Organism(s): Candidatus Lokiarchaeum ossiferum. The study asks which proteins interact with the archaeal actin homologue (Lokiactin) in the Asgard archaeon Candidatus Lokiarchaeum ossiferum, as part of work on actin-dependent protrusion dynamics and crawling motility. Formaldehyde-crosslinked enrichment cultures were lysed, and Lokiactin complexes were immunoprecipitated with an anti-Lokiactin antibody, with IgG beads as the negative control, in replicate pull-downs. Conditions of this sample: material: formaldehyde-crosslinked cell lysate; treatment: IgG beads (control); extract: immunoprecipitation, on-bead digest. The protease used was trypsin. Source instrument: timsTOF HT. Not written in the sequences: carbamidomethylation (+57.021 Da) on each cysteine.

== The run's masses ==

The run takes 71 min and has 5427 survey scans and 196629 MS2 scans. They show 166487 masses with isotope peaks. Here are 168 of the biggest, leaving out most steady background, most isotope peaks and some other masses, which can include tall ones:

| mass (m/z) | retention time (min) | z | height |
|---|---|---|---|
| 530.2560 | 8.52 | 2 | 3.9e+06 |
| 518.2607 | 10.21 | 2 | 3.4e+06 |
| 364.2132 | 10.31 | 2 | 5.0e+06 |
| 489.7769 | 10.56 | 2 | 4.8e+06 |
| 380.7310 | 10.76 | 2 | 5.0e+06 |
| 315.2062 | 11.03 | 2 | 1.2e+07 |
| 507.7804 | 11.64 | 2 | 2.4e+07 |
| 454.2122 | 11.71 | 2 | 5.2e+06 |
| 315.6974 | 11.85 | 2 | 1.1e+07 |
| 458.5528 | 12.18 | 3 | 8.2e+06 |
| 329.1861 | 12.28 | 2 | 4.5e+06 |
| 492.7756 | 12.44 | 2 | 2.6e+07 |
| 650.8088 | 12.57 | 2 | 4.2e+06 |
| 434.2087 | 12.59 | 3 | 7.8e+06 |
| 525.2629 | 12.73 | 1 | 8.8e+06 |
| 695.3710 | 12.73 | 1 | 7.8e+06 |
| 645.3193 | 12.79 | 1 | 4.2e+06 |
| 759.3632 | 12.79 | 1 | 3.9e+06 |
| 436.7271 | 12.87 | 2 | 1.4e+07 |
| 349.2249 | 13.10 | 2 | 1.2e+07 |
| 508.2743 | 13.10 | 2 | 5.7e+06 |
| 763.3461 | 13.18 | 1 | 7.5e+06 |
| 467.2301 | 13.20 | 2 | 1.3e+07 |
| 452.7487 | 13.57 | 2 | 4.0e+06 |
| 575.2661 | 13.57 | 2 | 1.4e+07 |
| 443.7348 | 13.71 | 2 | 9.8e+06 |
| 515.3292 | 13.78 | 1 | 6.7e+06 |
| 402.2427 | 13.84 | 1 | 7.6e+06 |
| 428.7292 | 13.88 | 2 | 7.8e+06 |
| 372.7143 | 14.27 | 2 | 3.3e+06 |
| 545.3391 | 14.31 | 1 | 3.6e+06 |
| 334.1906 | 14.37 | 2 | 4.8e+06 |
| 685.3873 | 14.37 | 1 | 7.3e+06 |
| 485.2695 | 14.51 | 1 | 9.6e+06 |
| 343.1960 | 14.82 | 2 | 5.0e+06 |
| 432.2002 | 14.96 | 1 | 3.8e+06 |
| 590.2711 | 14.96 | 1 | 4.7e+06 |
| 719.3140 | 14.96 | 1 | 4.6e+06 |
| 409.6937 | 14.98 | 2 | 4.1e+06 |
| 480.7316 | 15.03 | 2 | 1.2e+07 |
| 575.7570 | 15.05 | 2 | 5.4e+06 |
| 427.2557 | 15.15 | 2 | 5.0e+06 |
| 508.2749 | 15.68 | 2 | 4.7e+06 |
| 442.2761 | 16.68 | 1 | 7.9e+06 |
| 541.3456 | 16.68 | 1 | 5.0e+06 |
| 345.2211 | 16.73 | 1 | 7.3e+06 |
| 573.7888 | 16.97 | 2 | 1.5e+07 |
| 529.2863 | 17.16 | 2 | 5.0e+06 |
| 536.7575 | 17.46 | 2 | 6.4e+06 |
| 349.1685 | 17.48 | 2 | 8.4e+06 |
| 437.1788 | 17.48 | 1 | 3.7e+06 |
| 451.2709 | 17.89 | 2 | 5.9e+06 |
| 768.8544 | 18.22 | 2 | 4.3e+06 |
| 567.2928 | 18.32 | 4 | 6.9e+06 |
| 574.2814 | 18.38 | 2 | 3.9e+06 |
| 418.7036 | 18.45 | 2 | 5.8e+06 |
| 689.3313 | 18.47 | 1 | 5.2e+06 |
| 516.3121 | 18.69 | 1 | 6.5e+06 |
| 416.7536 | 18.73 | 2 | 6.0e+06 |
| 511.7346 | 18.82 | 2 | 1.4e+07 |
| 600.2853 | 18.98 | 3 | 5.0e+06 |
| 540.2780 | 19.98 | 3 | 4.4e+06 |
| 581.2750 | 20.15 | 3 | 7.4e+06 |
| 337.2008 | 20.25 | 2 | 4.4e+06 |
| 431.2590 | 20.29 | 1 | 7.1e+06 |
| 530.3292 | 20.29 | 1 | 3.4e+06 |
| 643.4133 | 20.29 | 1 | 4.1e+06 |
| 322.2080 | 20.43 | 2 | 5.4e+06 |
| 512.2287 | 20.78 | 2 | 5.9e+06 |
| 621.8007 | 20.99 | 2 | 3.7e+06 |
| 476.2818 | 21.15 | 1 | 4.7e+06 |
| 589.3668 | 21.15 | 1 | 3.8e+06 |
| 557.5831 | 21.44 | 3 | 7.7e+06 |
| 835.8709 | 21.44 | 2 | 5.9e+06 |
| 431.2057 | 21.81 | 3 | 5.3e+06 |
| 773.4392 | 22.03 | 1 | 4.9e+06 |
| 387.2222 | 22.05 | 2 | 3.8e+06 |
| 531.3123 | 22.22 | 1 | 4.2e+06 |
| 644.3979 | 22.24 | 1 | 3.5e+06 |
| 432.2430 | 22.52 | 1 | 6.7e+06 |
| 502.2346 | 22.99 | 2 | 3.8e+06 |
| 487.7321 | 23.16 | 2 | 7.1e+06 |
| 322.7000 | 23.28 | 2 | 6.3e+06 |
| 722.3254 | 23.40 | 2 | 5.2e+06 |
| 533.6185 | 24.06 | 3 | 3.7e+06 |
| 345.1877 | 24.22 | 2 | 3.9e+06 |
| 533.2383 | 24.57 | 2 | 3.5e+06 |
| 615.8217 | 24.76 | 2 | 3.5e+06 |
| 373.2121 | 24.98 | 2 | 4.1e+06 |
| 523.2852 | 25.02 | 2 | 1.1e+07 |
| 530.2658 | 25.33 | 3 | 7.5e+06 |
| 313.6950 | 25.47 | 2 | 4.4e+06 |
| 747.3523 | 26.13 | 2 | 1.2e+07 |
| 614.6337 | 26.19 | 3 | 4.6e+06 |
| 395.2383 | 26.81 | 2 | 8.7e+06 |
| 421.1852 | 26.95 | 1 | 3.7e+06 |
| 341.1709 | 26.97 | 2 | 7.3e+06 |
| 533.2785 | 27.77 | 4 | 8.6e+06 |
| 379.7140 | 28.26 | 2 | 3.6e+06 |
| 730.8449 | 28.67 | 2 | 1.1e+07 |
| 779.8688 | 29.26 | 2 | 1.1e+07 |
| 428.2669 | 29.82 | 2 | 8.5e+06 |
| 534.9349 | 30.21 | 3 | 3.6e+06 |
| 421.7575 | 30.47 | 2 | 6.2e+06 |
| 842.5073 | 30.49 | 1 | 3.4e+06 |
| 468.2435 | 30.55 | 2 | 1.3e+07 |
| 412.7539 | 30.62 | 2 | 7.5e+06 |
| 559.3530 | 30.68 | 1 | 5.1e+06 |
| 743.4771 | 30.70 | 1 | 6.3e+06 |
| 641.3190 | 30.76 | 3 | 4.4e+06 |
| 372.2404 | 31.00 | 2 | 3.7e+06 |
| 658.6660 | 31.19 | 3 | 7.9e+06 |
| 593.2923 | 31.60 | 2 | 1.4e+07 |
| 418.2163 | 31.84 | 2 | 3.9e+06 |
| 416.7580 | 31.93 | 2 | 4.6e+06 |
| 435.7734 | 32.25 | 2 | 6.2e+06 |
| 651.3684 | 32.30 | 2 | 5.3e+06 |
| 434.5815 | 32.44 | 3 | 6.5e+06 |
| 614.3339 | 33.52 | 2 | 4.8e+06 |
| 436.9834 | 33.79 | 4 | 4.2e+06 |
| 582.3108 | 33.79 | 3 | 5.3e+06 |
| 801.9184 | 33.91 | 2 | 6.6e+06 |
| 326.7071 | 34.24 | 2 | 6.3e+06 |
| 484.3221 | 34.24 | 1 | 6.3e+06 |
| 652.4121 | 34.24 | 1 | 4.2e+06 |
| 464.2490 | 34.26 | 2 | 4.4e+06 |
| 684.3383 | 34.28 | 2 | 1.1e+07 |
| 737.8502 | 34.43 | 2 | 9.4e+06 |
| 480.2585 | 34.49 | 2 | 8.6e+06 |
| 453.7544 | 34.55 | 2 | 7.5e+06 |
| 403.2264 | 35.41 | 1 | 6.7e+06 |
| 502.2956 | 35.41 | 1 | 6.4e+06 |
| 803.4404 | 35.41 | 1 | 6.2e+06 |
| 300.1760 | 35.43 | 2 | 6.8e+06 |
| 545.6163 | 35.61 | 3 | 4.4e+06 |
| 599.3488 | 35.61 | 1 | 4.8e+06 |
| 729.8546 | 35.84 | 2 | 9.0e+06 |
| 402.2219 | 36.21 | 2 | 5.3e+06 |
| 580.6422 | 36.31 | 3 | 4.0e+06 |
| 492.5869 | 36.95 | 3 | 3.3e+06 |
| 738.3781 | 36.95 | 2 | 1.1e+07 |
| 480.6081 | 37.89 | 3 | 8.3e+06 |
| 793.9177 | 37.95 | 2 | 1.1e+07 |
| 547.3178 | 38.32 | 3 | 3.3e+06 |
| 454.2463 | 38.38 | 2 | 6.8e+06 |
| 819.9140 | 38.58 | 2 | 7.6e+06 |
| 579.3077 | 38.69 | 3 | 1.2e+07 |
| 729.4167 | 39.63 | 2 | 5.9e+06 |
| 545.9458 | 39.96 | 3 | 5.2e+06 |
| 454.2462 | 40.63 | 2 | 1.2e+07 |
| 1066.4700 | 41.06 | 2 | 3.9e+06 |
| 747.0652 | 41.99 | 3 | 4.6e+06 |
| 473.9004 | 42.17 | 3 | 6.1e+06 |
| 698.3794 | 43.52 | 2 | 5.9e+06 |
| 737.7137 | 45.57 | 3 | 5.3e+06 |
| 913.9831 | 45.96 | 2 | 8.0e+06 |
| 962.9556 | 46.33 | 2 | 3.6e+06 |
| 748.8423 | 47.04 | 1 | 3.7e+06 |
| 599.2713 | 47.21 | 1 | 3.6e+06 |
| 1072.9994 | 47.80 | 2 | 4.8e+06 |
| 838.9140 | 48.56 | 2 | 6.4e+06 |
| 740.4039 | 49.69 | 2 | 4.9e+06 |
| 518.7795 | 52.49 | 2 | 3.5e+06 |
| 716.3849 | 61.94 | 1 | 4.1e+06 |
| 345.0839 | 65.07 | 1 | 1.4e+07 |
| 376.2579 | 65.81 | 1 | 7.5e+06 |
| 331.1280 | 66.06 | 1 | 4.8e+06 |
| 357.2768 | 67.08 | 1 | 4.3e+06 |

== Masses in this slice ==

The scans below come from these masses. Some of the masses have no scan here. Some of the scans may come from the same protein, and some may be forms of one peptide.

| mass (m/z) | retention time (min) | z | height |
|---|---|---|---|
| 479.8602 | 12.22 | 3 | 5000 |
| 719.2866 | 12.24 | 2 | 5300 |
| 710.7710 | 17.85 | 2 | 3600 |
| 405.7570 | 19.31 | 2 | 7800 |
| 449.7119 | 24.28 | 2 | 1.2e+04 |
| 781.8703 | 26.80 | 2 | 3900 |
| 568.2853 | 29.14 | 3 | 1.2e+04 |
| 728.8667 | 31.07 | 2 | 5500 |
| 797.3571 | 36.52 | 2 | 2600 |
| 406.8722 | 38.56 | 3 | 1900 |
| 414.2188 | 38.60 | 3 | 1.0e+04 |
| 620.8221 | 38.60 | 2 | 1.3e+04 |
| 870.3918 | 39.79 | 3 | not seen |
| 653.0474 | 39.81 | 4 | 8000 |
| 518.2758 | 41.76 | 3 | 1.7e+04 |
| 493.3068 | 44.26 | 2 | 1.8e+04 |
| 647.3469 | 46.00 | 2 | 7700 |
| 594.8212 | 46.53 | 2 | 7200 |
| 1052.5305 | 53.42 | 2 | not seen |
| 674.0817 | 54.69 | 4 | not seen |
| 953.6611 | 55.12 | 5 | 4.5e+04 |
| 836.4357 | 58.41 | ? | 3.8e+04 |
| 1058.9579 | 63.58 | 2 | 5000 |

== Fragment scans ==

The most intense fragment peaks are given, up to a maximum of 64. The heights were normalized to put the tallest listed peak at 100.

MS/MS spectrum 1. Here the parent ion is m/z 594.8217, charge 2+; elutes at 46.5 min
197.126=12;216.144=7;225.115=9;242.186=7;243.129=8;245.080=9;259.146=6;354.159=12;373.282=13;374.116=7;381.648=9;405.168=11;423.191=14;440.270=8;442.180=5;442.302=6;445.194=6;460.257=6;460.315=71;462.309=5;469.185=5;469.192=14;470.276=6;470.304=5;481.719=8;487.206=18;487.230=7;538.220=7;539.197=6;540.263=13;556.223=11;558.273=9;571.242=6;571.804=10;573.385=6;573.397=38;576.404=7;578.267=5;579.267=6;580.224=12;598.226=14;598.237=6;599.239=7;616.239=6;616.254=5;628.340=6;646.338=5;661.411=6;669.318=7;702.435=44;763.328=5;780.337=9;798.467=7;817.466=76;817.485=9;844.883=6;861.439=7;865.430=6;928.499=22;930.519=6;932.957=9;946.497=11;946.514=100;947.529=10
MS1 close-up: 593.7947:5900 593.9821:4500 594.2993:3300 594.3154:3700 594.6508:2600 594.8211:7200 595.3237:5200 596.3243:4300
Best candidate: ELEDEISILK
ID confidence: near certain, 99%
Not ruled out: none found
Protein: Uncharacterized protein (NEF87_002529, A0ABY6HUV7)
Ion assignments: y2-H2O at 242.186, y3 at 373.282, y4-H2O at 442.302, DEIS internal at 445.194, y4 at 460.315, b4-H2O at 469.192, b4 at 487.206, y5 at 573.397, b5-H2O at 598.237, b5 at 616.239, y6 at 702.435, y7 at 817.466, y8-H2O at 928.499, y8 at 946.514

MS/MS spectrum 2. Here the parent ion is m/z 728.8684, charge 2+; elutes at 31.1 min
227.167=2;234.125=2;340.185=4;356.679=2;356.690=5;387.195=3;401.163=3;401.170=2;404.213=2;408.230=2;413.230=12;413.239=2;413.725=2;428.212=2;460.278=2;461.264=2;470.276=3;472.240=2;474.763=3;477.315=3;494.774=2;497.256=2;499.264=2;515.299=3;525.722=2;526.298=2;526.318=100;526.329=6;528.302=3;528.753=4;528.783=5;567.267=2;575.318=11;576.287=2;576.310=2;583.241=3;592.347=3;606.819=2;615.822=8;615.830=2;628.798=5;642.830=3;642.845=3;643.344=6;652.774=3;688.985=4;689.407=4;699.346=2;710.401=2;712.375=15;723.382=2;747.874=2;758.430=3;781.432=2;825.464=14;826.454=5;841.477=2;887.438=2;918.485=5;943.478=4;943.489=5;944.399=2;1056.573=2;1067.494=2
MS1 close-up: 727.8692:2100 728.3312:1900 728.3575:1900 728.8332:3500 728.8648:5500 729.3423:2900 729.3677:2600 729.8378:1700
Best candidate: GDVELGEIEKPDR
ID confidence: very likely, 90%
Not ruled out: none found
Protein: Indolepyruvate oxidoreductase subunit IorA (NEF87_005012, A0ABY6I2C8)
Ion assignments: y3 at 387.195, b4 at 401.163, y8++ at 472.240, y4 at 515.299, y9++ at 528.783, y11++ at 642.845, y8 at 943.489, y9 at 1056.573

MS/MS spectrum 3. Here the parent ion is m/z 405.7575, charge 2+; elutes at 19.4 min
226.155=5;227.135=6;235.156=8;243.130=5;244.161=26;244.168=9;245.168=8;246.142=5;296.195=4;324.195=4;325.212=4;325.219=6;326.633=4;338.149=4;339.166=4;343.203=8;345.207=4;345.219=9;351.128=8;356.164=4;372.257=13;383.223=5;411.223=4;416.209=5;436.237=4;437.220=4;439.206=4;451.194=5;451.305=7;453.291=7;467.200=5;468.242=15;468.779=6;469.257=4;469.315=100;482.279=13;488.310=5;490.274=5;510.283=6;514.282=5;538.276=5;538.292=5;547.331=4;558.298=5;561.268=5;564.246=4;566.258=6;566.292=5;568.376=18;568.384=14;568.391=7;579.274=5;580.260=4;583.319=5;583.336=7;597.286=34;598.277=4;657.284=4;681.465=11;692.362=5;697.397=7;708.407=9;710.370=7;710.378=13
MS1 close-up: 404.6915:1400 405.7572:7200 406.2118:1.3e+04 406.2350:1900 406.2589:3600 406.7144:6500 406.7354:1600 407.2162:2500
Best candidate: ELVPKPK
ID confidence: near certain, 98%
Not ruled out: none found
Protein: Small ribosomal subunit protein eS27 (rps27e, A0ABY6HP28)
Ion assignments: y2-H2O at 226.155, y2-NH3 at 227.135, y4++ at 235.156, b2 at 243.130, y2 at 244.168, b3-H2O at 324.195, y3 at 372.257, y4-H2O at 451.305, y4 at 469.315, y5 at 568.384, y6 at 681.465
Probably co-isolated: TLEGYTK (2+, m/z 406.21): y3 at 411.223, y4 at 468.242, y5 at 597.286, y6 at 710.370

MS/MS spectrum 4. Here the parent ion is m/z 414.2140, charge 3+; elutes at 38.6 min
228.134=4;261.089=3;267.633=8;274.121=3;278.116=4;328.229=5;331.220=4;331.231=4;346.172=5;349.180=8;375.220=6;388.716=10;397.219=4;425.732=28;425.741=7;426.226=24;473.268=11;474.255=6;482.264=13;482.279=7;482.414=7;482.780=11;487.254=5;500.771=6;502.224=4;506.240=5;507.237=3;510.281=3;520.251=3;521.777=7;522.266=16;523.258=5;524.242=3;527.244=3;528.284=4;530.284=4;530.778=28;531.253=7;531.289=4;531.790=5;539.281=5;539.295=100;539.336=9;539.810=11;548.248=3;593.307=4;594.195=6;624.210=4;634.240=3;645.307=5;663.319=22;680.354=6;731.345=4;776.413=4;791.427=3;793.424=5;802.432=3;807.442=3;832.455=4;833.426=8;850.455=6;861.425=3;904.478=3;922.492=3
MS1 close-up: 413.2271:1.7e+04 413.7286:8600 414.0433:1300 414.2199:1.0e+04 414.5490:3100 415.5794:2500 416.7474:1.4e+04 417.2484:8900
Best candidate: YNIGLSFDRR
ID confidence: very likely, 90%
Not ruled out: none found
Protein: Uncharacterized protein (NEF87_002529, A0ABY6HUV7)
Ion assignments: NI internal at 228.134, b2-NH3 at 261.089, b2 at 278.116, y2 at 331.220, y6++ at 397.219, y7++ at 425.732, y8-H2O++ at 473.268, y8++ at 482.279, SFDR internal at 506.240, y9-H2O++ at 530.284, y9-NH3++ at 530.778, y9++ at 539.295, y4 at 593.307, y5-NH3 at 663.319, y5 at 680.354, y6-NH3 at 776.413, y6 at 793.424, y7-H2O at 832.455, y7-NH3 at 833.426, y7 at 850.455

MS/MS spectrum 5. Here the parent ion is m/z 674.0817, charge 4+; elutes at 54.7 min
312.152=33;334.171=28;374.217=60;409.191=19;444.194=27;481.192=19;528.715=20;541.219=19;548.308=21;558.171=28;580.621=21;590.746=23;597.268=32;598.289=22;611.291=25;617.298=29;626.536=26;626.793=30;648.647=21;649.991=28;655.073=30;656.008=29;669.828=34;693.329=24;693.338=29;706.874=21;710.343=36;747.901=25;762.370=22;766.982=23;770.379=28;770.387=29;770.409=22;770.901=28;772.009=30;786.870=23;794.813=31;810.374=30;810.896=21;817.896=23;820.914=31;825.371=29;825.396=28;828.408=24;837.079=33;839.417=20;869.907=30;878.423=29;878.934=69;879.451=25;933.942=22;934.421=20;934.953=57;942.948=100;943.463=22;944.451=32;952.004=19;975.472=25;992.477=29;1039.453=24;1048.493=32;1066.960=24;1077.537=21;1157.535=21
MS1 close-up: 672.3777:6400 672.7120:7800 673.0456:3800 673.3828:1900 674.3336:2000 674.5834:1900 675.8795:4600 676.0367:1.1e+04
Best candidate: TQFYGIVETDEDNIIHSMVEKPK
ID confidence: very likely, 90%
Not ruled out: none found
Protein: Bifunctional protein GlmU (NEF87_003478, A0ABY6HV18)
Ion assignments: YGI internal at 334.171, b6 at 710.343, y13++ at 770.387, y15-NH3++ at 869.907, y15++ at 878.423, y16-H2O++ at 933.942, y16++ at 942.948, y17++ at 992.477, y19++ at 1077.537

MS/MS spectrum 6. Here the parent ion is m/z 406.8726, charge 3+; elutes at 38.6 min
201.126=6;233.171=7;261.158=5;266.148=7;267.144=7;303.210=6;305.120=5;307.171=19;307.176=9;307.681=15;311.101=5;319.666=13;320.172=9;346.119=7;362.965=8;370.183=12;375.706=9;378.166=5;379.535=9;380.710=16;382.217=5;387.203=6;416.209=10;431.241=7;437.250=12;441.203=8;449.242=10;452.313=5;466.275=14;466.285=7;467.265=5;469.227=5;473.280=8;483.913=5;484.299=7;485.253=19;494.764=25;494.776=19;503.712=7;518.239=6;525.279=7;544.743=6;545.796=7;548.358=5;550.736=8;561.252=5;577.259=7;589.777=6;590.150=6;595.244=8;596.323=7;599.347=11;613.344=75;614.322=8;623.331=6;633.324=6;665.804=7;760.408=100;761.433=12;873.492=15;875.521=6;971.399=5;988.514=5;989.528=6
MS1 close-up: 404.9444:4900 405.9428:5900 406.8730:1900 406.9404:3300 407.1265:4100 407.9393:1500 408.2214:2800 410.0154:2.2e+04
Best candidate: ETDIFFYRK
ID confidence: near certain, 99%
Not ruled out: none found
Protein: Uncharacterized protein (NEF87_002529, A0ABY6HUV7)
Ion assignments: IF internal at 261.158, y2 at 303.210, y4++ at 307.176, YR internal at 320.172, b3 at 346.119, y5++ at 380.710, y6++ at 437.250, b4-H2O at 441.203, y3-NH3 at 449.242, y3 at 466.275, y7++ at 494.764, y4-NH3 at 596.323, y4 at 613.344, y5 at 760.408, y6 at 873.492, y7 at 988.514

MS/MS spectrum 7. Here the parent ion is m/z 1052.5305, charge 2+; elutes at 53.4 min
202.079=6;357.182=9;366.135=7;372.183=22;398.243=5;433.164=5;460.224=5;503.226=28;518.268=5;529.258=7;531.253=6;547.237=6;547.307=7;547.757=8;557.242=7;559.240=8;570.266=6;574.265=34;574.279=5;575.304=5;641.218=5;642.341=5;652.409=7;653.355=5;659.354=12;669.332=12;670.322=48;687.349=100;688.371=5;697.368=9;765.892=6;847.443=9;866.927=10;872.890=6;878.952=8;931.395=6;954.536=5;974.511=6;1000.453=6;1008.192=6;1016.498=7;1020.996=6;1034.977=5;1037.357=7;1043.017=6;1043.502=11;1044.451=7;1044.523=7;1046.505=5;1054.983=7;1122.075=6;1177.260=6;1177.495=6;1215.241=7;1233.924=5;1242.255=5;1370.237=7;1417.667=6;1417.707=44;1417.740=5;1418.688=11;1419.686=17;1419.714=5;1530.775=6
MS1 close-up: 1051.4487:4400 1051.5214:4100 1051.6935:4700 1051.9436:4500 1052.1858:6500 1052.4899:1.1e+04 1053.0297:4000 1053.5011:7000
Best candidate: NSGIMALPMNTGAEAVETGLK
ID confidence: very likely, 90%
Not ruled out: none found
Protein: ornithine aminotransferase (NEF87_004673, A0ABY6HXY3)
Ion assignments: b2 at 202.079, b4 at 372.183, b5 at 503.226, y5 at 547.307, b6-NH3 at 557.242, b6 at 574.265, a7 at 659.354, b7-H2O at 669.332, b7-NH3 at 670.322, b7 at 687.349, y15++ at 765.892, y17++ at 866.927, y10 at 974.511, precursor-H2O++ at 1043.502, y14 at 1417.707, y15 at 1530.775

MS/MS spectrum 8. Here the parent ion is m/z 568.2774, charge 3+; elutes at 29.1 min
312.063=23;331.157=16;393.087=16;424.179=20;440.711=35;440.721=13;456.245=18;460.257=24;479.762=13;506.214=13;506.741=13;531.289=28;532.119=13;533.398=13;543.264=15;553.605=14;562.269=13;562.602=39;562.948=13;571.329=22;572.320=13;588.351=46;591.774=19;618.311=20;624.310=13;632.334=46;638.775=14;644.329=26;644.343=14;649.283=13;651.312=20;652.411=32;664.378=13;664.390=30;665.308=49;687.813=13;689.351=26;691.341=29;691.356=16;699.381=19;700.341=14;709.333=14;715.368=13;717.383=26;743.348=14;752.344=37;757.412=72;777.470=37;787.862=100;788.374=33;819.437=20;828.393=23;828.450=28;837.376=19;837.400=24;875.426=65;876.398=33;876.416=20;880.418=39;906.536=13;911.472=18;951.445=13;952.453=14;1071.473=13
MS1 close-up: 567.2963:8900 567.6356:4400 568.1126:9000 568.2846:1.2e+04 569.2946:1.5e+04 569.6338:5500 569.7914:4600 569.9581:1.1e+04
Best candidate: KAEQSFHWANEVEK
ID confidence: near certain, 99%
Not ruled out: none found
Protein: Rubrerythrin (NEF87_000310, A0ABY6HKI0)
Ion assignments: y8++ at 506.741, b9++ at 543.264, precursor-H2O+++ at 562.269, precursor-NH3+++ at 562.602, b10-NH3++ at 591.774, y5 at 618.311, y11++ at 687.813, y6 at 689.351, b6 at 691.341, y12-H2O++ at 743.348, y12++ at 752.344, y13++ at 787.862, b7 at 828.393, y7 at 875.426

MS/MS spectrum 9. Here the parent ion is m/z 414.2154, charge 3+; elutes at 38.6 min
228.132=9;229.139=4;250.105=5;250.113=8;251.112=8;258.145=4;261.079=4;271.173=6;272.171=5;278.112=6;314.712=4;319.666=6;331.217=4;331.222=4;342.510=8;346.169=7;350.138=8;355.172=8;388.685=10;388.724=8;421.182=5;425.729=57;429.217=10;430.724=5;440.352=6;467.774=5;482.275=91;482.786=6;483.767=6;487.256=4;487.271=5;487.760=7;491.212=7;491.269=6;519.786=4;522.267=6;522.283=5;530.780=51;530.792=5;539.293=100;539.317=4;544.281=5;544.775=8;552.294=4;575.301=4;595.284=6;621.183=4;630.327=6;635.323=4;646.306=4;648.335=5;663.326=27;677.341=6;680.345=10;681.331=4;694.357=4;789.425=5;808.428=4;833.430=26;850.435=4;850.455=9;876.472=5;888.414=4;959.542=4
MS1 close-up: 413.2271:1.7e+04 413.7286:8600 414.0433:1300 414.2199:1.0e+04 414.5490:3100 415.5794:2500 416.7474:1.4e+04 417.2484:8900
Same precursor as scan 4 and at about the same time. Recurring here: scan 4's b2, y2, y5, y7, y7++, y8++ and y9++.
Best candidate: YNIGLSFDRR
ID confidence: near certain, 99%
Not ruled out: none found
Protein: Uncharacterized protein (NEF87_002529, A0ABY6HUV7)
Ion assignments: NI internal at 228.132, GLS internal at 258.145, b2 at 278.112, y2 at 331.222, y7++ at 425.729, y3-NH3 at 429.217, y8++ at 482.275, y9-NH3++ at 530.780, y9++ at 539.293, b5-NH3 at 544.281, y4-H2O at 575.301, b6-H2O at 630.327, b6 at 648.335, y5-NH3 at 663.326, y5 at 680.345, y7-NH3 at 833.430, y7 at 850.455

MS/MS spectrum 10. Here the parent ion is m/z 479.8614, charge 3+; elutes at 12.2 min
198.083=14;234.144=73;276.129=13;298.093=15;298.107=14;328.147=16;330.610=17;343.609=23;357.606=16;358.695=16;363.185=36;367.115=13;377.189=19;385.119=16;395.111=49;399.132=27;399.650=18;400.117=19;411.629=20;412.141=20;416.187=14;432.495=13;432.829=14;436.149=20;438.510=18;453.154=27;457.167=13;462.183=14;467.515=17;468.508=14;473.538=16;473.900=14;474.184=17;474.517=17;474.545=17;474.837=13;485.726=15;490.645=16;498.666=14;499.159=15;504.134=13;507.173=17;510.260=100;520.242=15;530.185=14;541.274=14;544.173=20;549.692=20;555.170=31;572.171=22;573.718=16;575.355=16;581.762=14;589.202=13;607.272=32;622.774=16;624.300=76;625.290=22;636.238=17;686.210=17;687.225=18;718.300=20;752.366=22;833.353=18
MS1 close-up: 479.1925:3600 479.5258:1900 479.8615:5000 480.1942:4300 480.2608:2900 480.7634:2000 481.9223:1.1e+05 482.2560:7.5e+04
Best candidate: CHNCNQNFESK
ID confidence: near certain, 99%
Not ruled out: none found
Protein: Uncharacterized protein (NEF87_002529, A0ABY6HUV7)
Ion assignments: y2 at 234.144, b2 at 298.093, b5++ at 343.609, y3 at 363.185, b3-NH3 at 395.111, b6-NH3++ at 399.132, b3 at 412.141, precursor-NH3+++ at 474.184, precursor-NH3+++ isotope at 474.517, y4 at 510.260, a4 at 544.173, b4 at 572.171, y5-NH3 at 607.272, y5 at 624.300, b5 at 686.210, y6 at 752.366

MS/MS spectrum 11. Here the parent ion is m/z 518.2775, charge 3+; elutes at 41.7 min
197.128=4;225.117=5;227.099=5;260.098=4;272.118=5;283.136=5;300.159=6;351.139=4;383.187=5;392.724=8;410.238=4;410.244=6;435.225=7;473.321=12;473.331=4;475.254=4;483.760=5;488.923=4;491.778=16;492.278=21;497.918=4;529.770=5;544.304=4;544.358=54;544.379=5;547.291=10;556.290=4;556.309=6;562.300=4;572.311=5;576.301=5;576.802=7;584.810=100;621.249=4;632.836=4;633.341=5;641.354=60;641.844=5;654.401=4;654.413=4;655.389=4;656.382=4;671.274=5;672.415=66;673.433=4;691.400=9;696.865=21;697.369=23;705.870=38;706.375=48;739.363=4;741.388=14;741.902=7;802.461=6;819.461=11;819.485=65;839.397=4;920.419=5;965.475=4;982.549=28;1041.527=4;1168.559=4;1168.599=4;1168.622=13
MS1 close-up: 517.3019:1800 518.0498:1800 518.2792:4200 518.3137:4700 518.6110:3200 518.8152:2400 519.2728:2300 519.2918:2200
Best candidate: AAELGEYFQAGLRK
ID confidence: near certain, 99%
Not ruled out: none found
Protein: ornithine aminotransferase (NEF87_004673, A0ABY6HXY3)
Ion assignments: y7++ at 410.244, y4 at 473.321, y8++ at 491.778, y5 at 544.358, y9-H2O++ at 547.291, y9++ at 556.290, y10-NH3++ at 576.301, y10++ at 584.810, y11-NH3++ at 632.836, y11-NH3++ isotope at 633.341, y11++ at 641.354, y6-NH3 at 655.389, y6 at 672.415, y12-H2O++ at 696.865, y12-NH3++ at 697.369, y12++ at 705.870, y12++ isotope at 706.375, y13++ at 741.388, y7-NH3 at 802.461, y7 at 819.485, y8 at 982.549, y10 at 1168.622

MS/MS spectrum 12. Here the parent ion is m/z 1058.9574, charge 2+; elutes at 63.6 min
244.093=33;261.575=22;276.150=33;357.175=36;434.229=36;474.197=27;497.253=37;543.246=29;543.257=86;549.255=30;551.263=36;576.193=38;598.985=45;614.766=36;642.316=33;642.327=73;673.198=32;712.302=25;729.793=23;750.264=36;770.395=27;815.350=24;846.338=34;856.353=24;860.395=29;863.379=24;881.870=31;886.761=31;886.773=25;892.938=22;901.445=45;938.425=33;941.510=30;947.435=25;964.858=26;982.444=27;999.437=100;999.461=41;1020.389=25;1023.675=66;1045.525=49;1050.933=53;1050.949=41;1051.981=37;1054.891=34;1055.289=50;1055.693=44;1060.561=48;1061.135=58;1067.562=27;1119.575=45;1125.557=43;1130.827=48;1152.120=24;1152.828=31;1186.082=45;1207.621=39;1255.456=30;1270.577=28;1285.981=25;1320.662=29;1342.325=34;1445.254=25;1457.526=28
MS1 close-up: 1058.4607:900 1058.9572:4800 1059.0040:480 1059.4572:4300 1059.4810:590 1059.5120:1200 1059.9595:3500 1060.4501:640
Best candidate: ENIWVQEAYEMDAMMEK
ID confidence: likely, 75%
Not ruled out: NEIWVQEAYEMDAMMEK (long shot, 15%)
Protein: Indolepyruvate oxidoreductase subunit IorA (NEF87_005012, A0ABY6I2C8), if the peptide is right
Ion assignments (top candidate): b2 at 244.093, b3 at 357.175, b4 at 543.257, b5 at 642.327, y12-NH3++ at 729.793, b6 at 770.395

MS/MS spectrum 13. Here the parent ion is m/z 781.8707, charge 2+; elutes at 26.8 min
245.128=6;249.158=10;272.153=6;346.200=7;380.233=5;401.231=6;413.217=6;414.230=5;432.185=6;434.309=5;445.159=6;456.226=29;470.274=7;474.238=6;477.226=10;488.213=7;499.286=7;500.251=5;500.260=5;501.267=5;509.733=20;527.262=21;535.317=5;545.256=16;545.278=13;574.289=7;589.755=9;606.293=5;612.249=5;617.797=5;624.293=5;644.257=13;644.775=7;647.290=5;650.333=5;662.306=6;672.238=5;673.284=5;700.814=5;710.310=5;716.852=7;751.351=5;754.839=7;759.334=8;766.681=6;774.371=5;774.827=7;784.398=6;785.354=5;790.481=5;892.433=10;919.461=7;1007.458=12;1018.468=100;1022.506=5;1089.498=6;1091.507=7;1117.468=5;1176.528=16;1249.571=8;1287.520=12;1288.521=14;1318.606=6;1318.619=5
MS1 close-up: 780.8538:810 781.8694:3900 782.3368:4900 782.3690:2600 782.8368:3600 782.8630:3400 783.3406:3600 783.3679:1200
Best candidate: MLAASAPGQCVSNEK
ID confidence: very likely, 90%
Not ruled out: none found
Protein: GDP-L-fucose synthase (NEF87_002536, A0ABY6HS59)
Ion assignments: b2 at 245.128, b5-H2O at 456.226, b5 at 474.238, y4 at 477.226, y9++ at 509.733, b6-H2O at 527.262, y10++ at 545.256, b6 at 545.278, y12++ at 624.293, y9 at 1018.468, y10 at 1089.498, y11 at 1176.528, y13 at 1318.606

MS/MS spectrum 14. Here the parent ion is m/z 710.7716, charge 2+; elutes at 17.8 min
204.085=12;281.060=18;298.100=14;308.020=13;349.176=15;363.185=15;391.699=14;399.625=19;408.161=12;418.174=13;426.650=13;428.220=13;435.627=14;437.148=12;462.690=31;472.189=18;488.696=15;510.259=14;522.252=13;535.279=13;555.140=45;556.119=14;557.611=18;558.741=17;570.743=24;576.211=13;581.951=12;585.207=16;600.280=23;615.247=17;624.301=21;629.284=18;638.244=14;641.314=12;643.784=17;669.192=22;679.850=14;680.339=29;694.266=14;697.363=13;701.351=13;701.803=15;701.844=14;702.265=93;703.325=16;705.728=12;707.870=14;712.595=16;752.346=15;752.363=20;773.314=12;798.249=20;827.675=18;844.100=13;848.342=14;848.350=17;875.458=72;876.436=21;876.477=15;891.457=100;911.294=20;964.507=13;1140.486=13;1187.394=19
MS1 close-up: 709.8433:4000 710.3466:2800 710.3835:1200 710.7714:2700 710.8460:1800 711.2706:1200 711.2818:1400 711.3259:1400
Best candidate: CHN[Ammonia-loss]CNQNFESK
ID confidence: toss-up, 40%
Not ruled out: CHNCN[Ammonia-loss]QNFESK (long shot, 30%)
Protein: Uncharacterized protein (NEF87_002529, A0ABY6HUV7), if the peptide is right
Ion assignments (top candidate): b2 at 298.100, y3 at 363.185, y4 at 510.259, b4 at 555.140, b9-H2O++ at 585.207, y5 at 624.301, b5 at 669.192, precursor-NH3++ at 702.265, y6 at 752.363, b7 at 911.294, b9 at 1187.394

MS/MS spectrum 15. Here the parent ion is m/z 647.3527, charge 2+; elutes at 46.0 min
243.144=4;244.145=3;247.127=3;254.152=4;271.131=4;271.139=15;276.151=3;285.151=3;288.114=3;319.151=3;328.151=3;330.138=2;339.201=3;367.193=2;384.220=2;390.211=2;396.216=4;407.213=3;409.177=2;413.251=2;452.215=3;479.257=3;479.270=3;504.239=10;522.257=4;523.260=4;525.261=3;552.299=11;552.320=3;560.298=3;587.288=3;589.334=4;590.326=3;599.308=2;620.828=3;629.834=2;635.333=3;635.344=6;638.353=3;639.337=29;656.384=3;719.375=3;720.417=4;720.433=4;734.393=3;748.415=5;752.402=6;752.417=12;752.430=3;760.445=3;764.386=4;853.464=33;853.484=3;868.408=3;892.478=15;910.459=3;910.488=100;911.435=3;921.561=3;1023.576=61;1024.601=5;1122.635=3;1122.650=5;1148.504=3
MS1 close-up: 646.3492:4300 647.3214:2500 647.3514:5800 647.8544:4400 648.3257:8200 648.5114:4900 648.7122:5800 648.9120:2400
Best candidate: GNVLGTISYIEK
ID confidence: near certain, 99%
Not ruled out: none found
Protein: Nickel-responsive regulator (NEF87_003520, A0ABY6HUP2)
Ion assignments: a3 at 243.144, b3 at 271.139, y2 at 276.151, b4-NH3 at 367.193, b4 at 384.220, b6-NH3 at 525.261, y4 at 552.299, precursor-H2O++ at 638.353, y5 at 639.337, y6 at 752.417, y7 at 853.464, y8-H2O at 892.478, y8 at 910.488, y9 at 1023.576, y10 at 1122.635

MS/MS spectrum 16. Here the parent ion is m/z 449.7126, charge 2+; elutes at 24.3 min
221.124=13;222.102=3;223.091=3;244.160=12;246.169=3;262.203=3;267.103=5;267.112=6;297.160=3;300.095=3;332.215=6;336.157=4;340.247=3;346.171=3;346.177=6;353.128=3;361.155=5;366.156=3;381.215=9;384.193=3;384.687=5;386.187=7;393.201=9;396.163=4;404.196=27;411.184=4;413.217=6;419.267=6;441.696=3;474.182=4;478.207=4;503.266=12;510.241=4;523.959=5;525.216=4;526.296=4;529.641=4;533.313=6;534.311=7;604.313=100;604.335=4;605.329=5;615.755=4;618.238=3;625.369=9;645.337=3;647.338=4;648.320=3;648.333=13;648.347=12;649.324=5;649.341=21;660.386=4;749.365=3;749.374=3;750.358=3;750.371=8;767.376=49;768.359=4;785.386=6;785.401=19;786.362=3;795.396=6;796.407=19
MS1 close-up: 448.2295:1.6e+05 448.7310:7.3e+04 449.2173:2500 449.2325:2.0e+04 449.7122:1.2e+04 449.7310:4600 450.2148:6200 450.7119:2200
Best candidate: MYTVCPK
ID confidence: toss-up, 60%
Not ruled out: none found
Protein: Uncharacterized protein (NEF87_002529, A0ABY6HUV7), if the peptide is right
Ion assignments: TVC internal at 361.155, y6++ at 384.193, y3-H2O at 386.187, b3 at 396.163, y3 at 404.196, y4 at 503.266, y5 at 604.313, y6-H2O at 749.365, y6 at 767.376

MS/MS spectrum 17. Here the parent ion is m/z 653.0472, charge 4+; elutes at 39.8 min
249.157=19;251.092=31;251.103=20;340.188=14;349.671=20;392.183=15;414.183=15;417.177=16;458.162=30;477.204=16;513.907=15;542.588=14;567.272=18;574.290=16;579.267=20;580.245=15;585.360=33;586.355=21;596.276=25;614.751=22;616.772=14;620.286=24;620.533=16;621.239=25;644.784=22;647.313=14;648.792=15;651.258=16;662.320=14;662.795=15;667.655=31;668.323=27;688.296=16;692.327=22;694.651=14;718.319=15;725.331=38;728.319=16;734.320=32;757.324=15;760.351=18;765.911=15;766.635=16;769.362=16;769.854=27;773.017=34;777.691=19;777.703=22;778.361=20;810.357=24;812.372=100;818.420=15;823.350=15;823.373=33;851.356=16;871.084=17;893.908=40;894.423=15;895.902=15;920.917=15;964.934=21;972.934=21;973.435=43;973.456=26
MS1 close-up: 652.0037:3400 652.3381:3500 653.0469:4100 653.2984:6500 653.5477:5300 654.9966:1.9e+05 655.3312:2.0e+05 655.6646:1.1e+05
Best candidate: YLDCLSAYSSQNMGHCHPEIVK
ID confidence: very likely, 90%
Not ruled out: none found
Protein: ornithine aminotransferase (NEF87_004673, A0ABY6HXY3)
Ion assignments: a2 at 249.157, PEI internal at 340.188, b3 at 392.183, SSQN internal at 417.177, y5 at 585.360, y15+++ at 596.276, precursor-NH3++++ at 648.792, y12++ at 725.331, b6-H2O at 734.320, y13-NH3++ at 760.351, y14++ at 812.372, b7 at 823.373, y15++ at 893.908, y16-NH3++ at 920.917, y17++ at 972.934, y17++ isotope at 973.435

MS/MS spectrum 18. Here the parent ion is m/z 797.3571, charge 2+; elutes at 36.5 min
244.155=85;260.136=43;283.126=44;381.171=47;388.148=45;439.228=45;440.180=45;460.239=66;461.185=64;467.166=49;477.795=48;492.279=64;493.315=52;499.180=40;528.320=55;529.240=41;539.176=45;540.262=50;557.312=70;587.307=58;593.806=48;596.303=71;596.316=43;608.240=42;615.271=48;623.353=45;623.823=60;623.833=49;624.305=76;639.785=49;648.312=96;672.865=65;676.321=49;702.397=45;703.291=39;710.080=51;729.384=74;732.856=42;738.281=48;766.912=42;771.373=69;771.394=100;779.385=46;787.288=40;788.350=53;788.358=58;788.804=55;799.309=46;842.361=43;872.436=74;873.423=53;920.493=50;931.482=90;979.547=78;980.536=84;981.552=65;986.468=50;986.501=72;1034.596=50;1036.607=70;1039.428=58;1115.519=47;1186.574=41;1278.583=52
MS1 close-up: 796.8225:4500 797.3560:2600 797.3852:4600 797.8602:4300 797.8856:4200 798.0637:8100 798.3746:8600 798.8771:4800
Best candidate: EWYENTPDVPTDK
ID confidence: near certain, 99%
Not ruled out: none found
Protein: Bifunctional protein GlmU (NEF87_003478, A0ABY6HV18)
Ion assignments: y4 at 460.239, b3-H2O at 461.185, b4 at 608.240, y11++ at 639.785, y7 at 771.394, precursor-H2O++ at 788.350, y8 at 872.436, y9 at 986.468, y10 at 1115.519, y11 at 1278.583

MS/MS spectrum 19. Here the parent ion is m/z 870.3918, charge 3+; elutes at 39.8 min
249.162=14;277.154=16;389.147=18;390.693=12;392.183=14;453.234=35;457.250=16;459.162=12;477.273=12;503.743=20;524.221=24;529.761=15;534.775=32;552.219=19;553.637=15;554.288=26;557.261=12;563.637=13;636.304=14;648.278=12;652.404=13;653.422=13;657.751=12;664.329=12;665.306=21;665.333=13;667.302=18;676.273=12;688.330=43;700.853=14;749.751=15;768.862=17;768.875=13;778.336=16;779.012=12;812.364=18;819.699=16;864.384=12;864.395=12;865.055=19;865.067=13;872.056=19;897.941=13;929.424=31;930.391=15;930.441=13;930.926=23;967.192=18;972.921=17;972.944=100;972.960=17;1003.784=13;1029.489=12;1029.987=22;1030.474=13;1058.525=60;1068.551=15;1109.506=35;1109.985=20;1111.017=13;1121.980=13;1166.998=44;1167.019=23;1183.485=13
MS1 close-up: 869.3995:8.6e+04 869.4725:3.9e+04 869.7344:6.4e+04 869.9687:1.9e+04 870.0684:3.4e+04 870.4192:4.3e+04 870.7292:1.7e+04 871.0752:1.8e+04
Same neutral mass as scan 17, at another charge and at about the same time. Shared peaks include that scan's b3, y14++ and y17++.
Best candidate: YLDCLSAYSSQNMGHCHPEIVK
ID confidence: very likely, 90%
Not ruled out: none found
Protein: ornithine aminotransferase (NEF87_004673, A0ABY6HXY3)
Ion assignments: a2 at 249.162, b2 at 277.154, b3 at 392.183, a4 at 524.221, y9-H2O++ at 529.761, b4 at 552.219, b5 at 665.306, y13++ at 768.862, y14++ at 812.364, precursor-H2O+++ at 864.384, y16++ at 929.424, y17++ at 972.944, y18++ at 1029.489, y18++ isotope at 1029.987, y9-H2O at 1058.525, y19++ at 1109.506, y20++ at 1167.019

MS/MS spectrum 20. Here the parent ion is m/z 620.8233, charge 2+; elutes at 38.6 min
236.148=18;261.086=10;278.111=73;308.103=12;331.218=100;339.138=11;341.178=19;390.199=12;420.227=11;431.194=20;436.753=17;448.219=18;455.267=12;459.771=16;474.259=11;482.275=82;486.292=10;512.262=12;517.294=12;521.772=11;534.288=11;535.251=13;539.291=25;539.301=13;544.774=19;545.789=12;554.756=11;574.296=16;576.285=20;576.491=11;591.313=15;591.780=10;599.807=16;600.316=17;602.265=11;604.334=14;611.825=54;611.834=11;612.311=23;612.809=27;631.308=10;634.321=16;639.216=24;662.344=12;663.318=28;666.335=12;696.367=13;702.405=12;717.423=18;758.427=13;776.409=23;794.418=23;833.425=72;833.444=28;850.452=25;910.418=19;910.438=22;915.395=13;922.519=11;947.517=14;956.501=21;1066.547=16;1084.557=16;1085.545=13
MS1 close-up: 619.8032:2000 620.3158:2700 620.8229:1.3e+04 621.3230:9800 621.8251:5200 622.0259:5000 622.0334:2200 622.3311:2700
The same neutral mass as scan 9, at another charge and at about the same time. The peaks in common include that scan's b2, y2, y7, y8++ and y9++.
Best candidate: YNIGLSFDRR
ID confidence: near certain, 99%
Not ruled out: none found
Protein: Uncharacterized protein (NEF87_002529, A0ABY6HUV7)
Ion assignments: b2-NH3 at 261.086, b2 at 278.111, y2 at 331.218, a4 at 420.227, b4-NH3 at 431.194, b4 at 448.219, y8++ at 482.275, y9++ at 539.291, y4-NH3 at 576.285, precursor-H2O++ at 611.825, precursor-NH3++ at 612.311, precursor-NH3++ isotope at 612.809, b6-NH3 at 631.308, y5-H2O at 662.344, y5-NH3 at 663.318, y6-NH3 at 776.409, y7-NH3 at 833.425, y7 at 850.452, b8 at 910.438, b9 at 1066.547

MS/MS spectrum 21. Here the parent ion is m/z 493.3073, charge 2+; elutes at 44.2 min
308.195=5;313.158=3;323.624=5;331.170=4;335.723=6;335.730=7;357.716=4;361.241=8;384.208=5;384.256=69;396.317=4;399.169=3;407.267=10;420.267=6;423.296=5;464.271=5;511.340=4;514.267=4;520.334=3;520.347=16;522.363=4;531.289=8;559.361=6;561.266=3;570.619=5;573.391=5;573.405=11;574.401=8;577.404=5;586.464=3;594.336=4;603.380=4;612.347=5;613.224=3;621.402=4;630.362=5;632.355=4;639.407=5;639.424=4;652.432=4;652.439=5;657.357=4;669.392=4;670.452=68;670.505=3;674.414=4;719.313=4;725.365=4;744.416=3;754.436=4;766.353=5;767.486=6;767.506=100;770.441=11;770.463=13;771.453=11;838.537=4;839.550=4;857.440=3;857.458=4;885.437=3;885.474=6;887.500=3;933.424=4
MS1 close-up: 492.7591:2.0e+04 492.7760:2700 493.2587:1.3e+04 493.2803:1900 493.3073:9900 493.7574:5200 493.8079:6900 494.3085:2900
Best candidate: FAPPLVITK
ID confidence: near certain, 99%
Not ruled out: none found
Protein: ornithine aminotransferase (NEF87_004673, A0ABY6HXY3)
Ion assignments: PPL internal at 308.195, y6++ at 335.730, y3 at 361.241, y7++ at 384.256, PPLV internal at 407.267, PLVI internal at 423.296, PPLVI internal at 520.347, PPLVIT internal at 621.402, y6-H2O at 652.439, y6 at 670.452, y7 at 767.506, y8 at 838.537

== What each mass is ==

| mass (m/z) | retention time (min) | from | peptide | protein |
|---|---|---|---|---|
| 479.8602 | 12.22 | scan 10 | CHNCNQNFESK | Uncharacterized protein (A0ABY6HUV7) |
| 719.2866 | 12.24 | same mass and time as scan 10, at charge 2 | CHNCNQNFESK | Uncharacterized protein (A0ABY6HUV7) |
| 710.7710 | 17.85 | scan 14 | CHN[Ammonia-loss]CNQNFESK (only a guess) | Uncharacterized protein (A0ABY6HUV7), if the peptide is right |
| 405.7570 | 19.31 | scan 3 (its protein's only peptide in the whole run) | ELVPKPK | rps27e (rests on one peptide) |
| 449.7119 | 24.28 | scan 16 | MYTVCPK (uncertain) | Uncharacterized protein (A0ABY6HUV7), if the peptide is right |
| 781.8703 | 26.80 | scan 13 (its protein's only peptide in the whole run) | MLAASAPGQCVSNEK | GDP-L-fucose synthase (A0ABY6HS59) (rests on one peptide) |
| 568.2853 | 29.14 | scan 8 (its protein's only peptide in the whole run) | KAEQSFHWANEVEK | Rubrerythrin (A0ABY6HKI0) (rests on one peptide) |
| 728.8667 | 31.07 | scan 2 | GDVELGEIEKPDR | Indolepyruvate oxidoreductase subunit IorA (A0ABY6I2C8) |
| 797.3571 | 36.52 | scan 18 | EWYENTPDVPTDK | Bifunctional protein GlmU (A0ABY6HV18) |
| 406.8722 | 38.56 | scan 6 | ETDIFFYRK | Uncharacterized protein (A0ABY6HUV7) |
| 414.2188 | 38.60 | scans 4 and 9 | YNIGLSFDRR | Uncharacterized protein (A0ABY6HUV7) |
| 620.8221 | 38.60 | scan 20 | YNIGLSFDRR | Uncharacterized protein (A0ABY6HUV7) |
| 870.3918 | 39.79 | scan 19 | YLDCLSAYSSQNMGHCHPEIVK | ornithine aminotransferase (A0ABY6HXY3) |
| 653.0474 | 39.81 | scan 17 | YLDCLSAYSSQNMGHCHPEIVK | ornithine aminotransferase (A0ABY6HXY3) |
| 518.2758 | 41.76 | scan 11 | AAELGEYFQAGLRK | ornithine aminotransferase (A0ABY6HXY3) |
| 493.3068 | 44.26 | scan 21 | FAPPLVITK | ornithine aminotransferase (A0ABY6HXY3) |
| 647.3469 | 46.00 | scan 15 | GNVLGTISYIEK | Nickel-responsive regulator (A0ABY6HUP2) |
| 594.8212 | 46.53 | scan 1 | ELEDEISILK | Uncharacterized protein (A0ABY6HUV7) |
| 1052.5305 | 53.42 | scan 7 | NSGIMALPMNTGAEAVETGLK | ornithine aminotransferase (A0ABY6HXY3) |
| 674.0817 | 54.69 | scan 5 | TQFYGIVETDEDNIIHSMVEKPK | Bifunctional protein GlmU (A0ABY6HV18) |
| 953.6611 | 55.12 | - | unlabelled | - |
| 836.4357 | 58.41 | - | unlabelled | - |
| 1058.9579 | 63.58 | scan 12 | ENIWVQEAYEMDAMMEK (uncertain) | Indolepyruvate oxidoreductase subunit IorA (A0ABY6I2C8), if the peptide is right |

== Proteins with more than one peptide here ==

- Scans 1, 4, 6, 9, 10 and 20: 4 peptides of Uncharacterized protein (NEF87_002529, A0ABY6HUV7). These scans cover residues 21-31, 60-69, 76-84 and 87-96 of its 109 residues. Scans 14 and 16 may belong here too.
- Scans 5 and 18: 2 peptides of Bifunctional protein GlmU (NEF87_003478, A0ABY6HV18). These scans cover residues 105-117 and 162-184 of its 372 residues.
- Scans 7, 11, 17, 19 and 21: 4 peptides of ornithine aminotransferase (NEF87_004673, A0ABY6HXY3). These scans cover residues 42-63, 104-124, 330-343 and 395-403 of its 419 residues.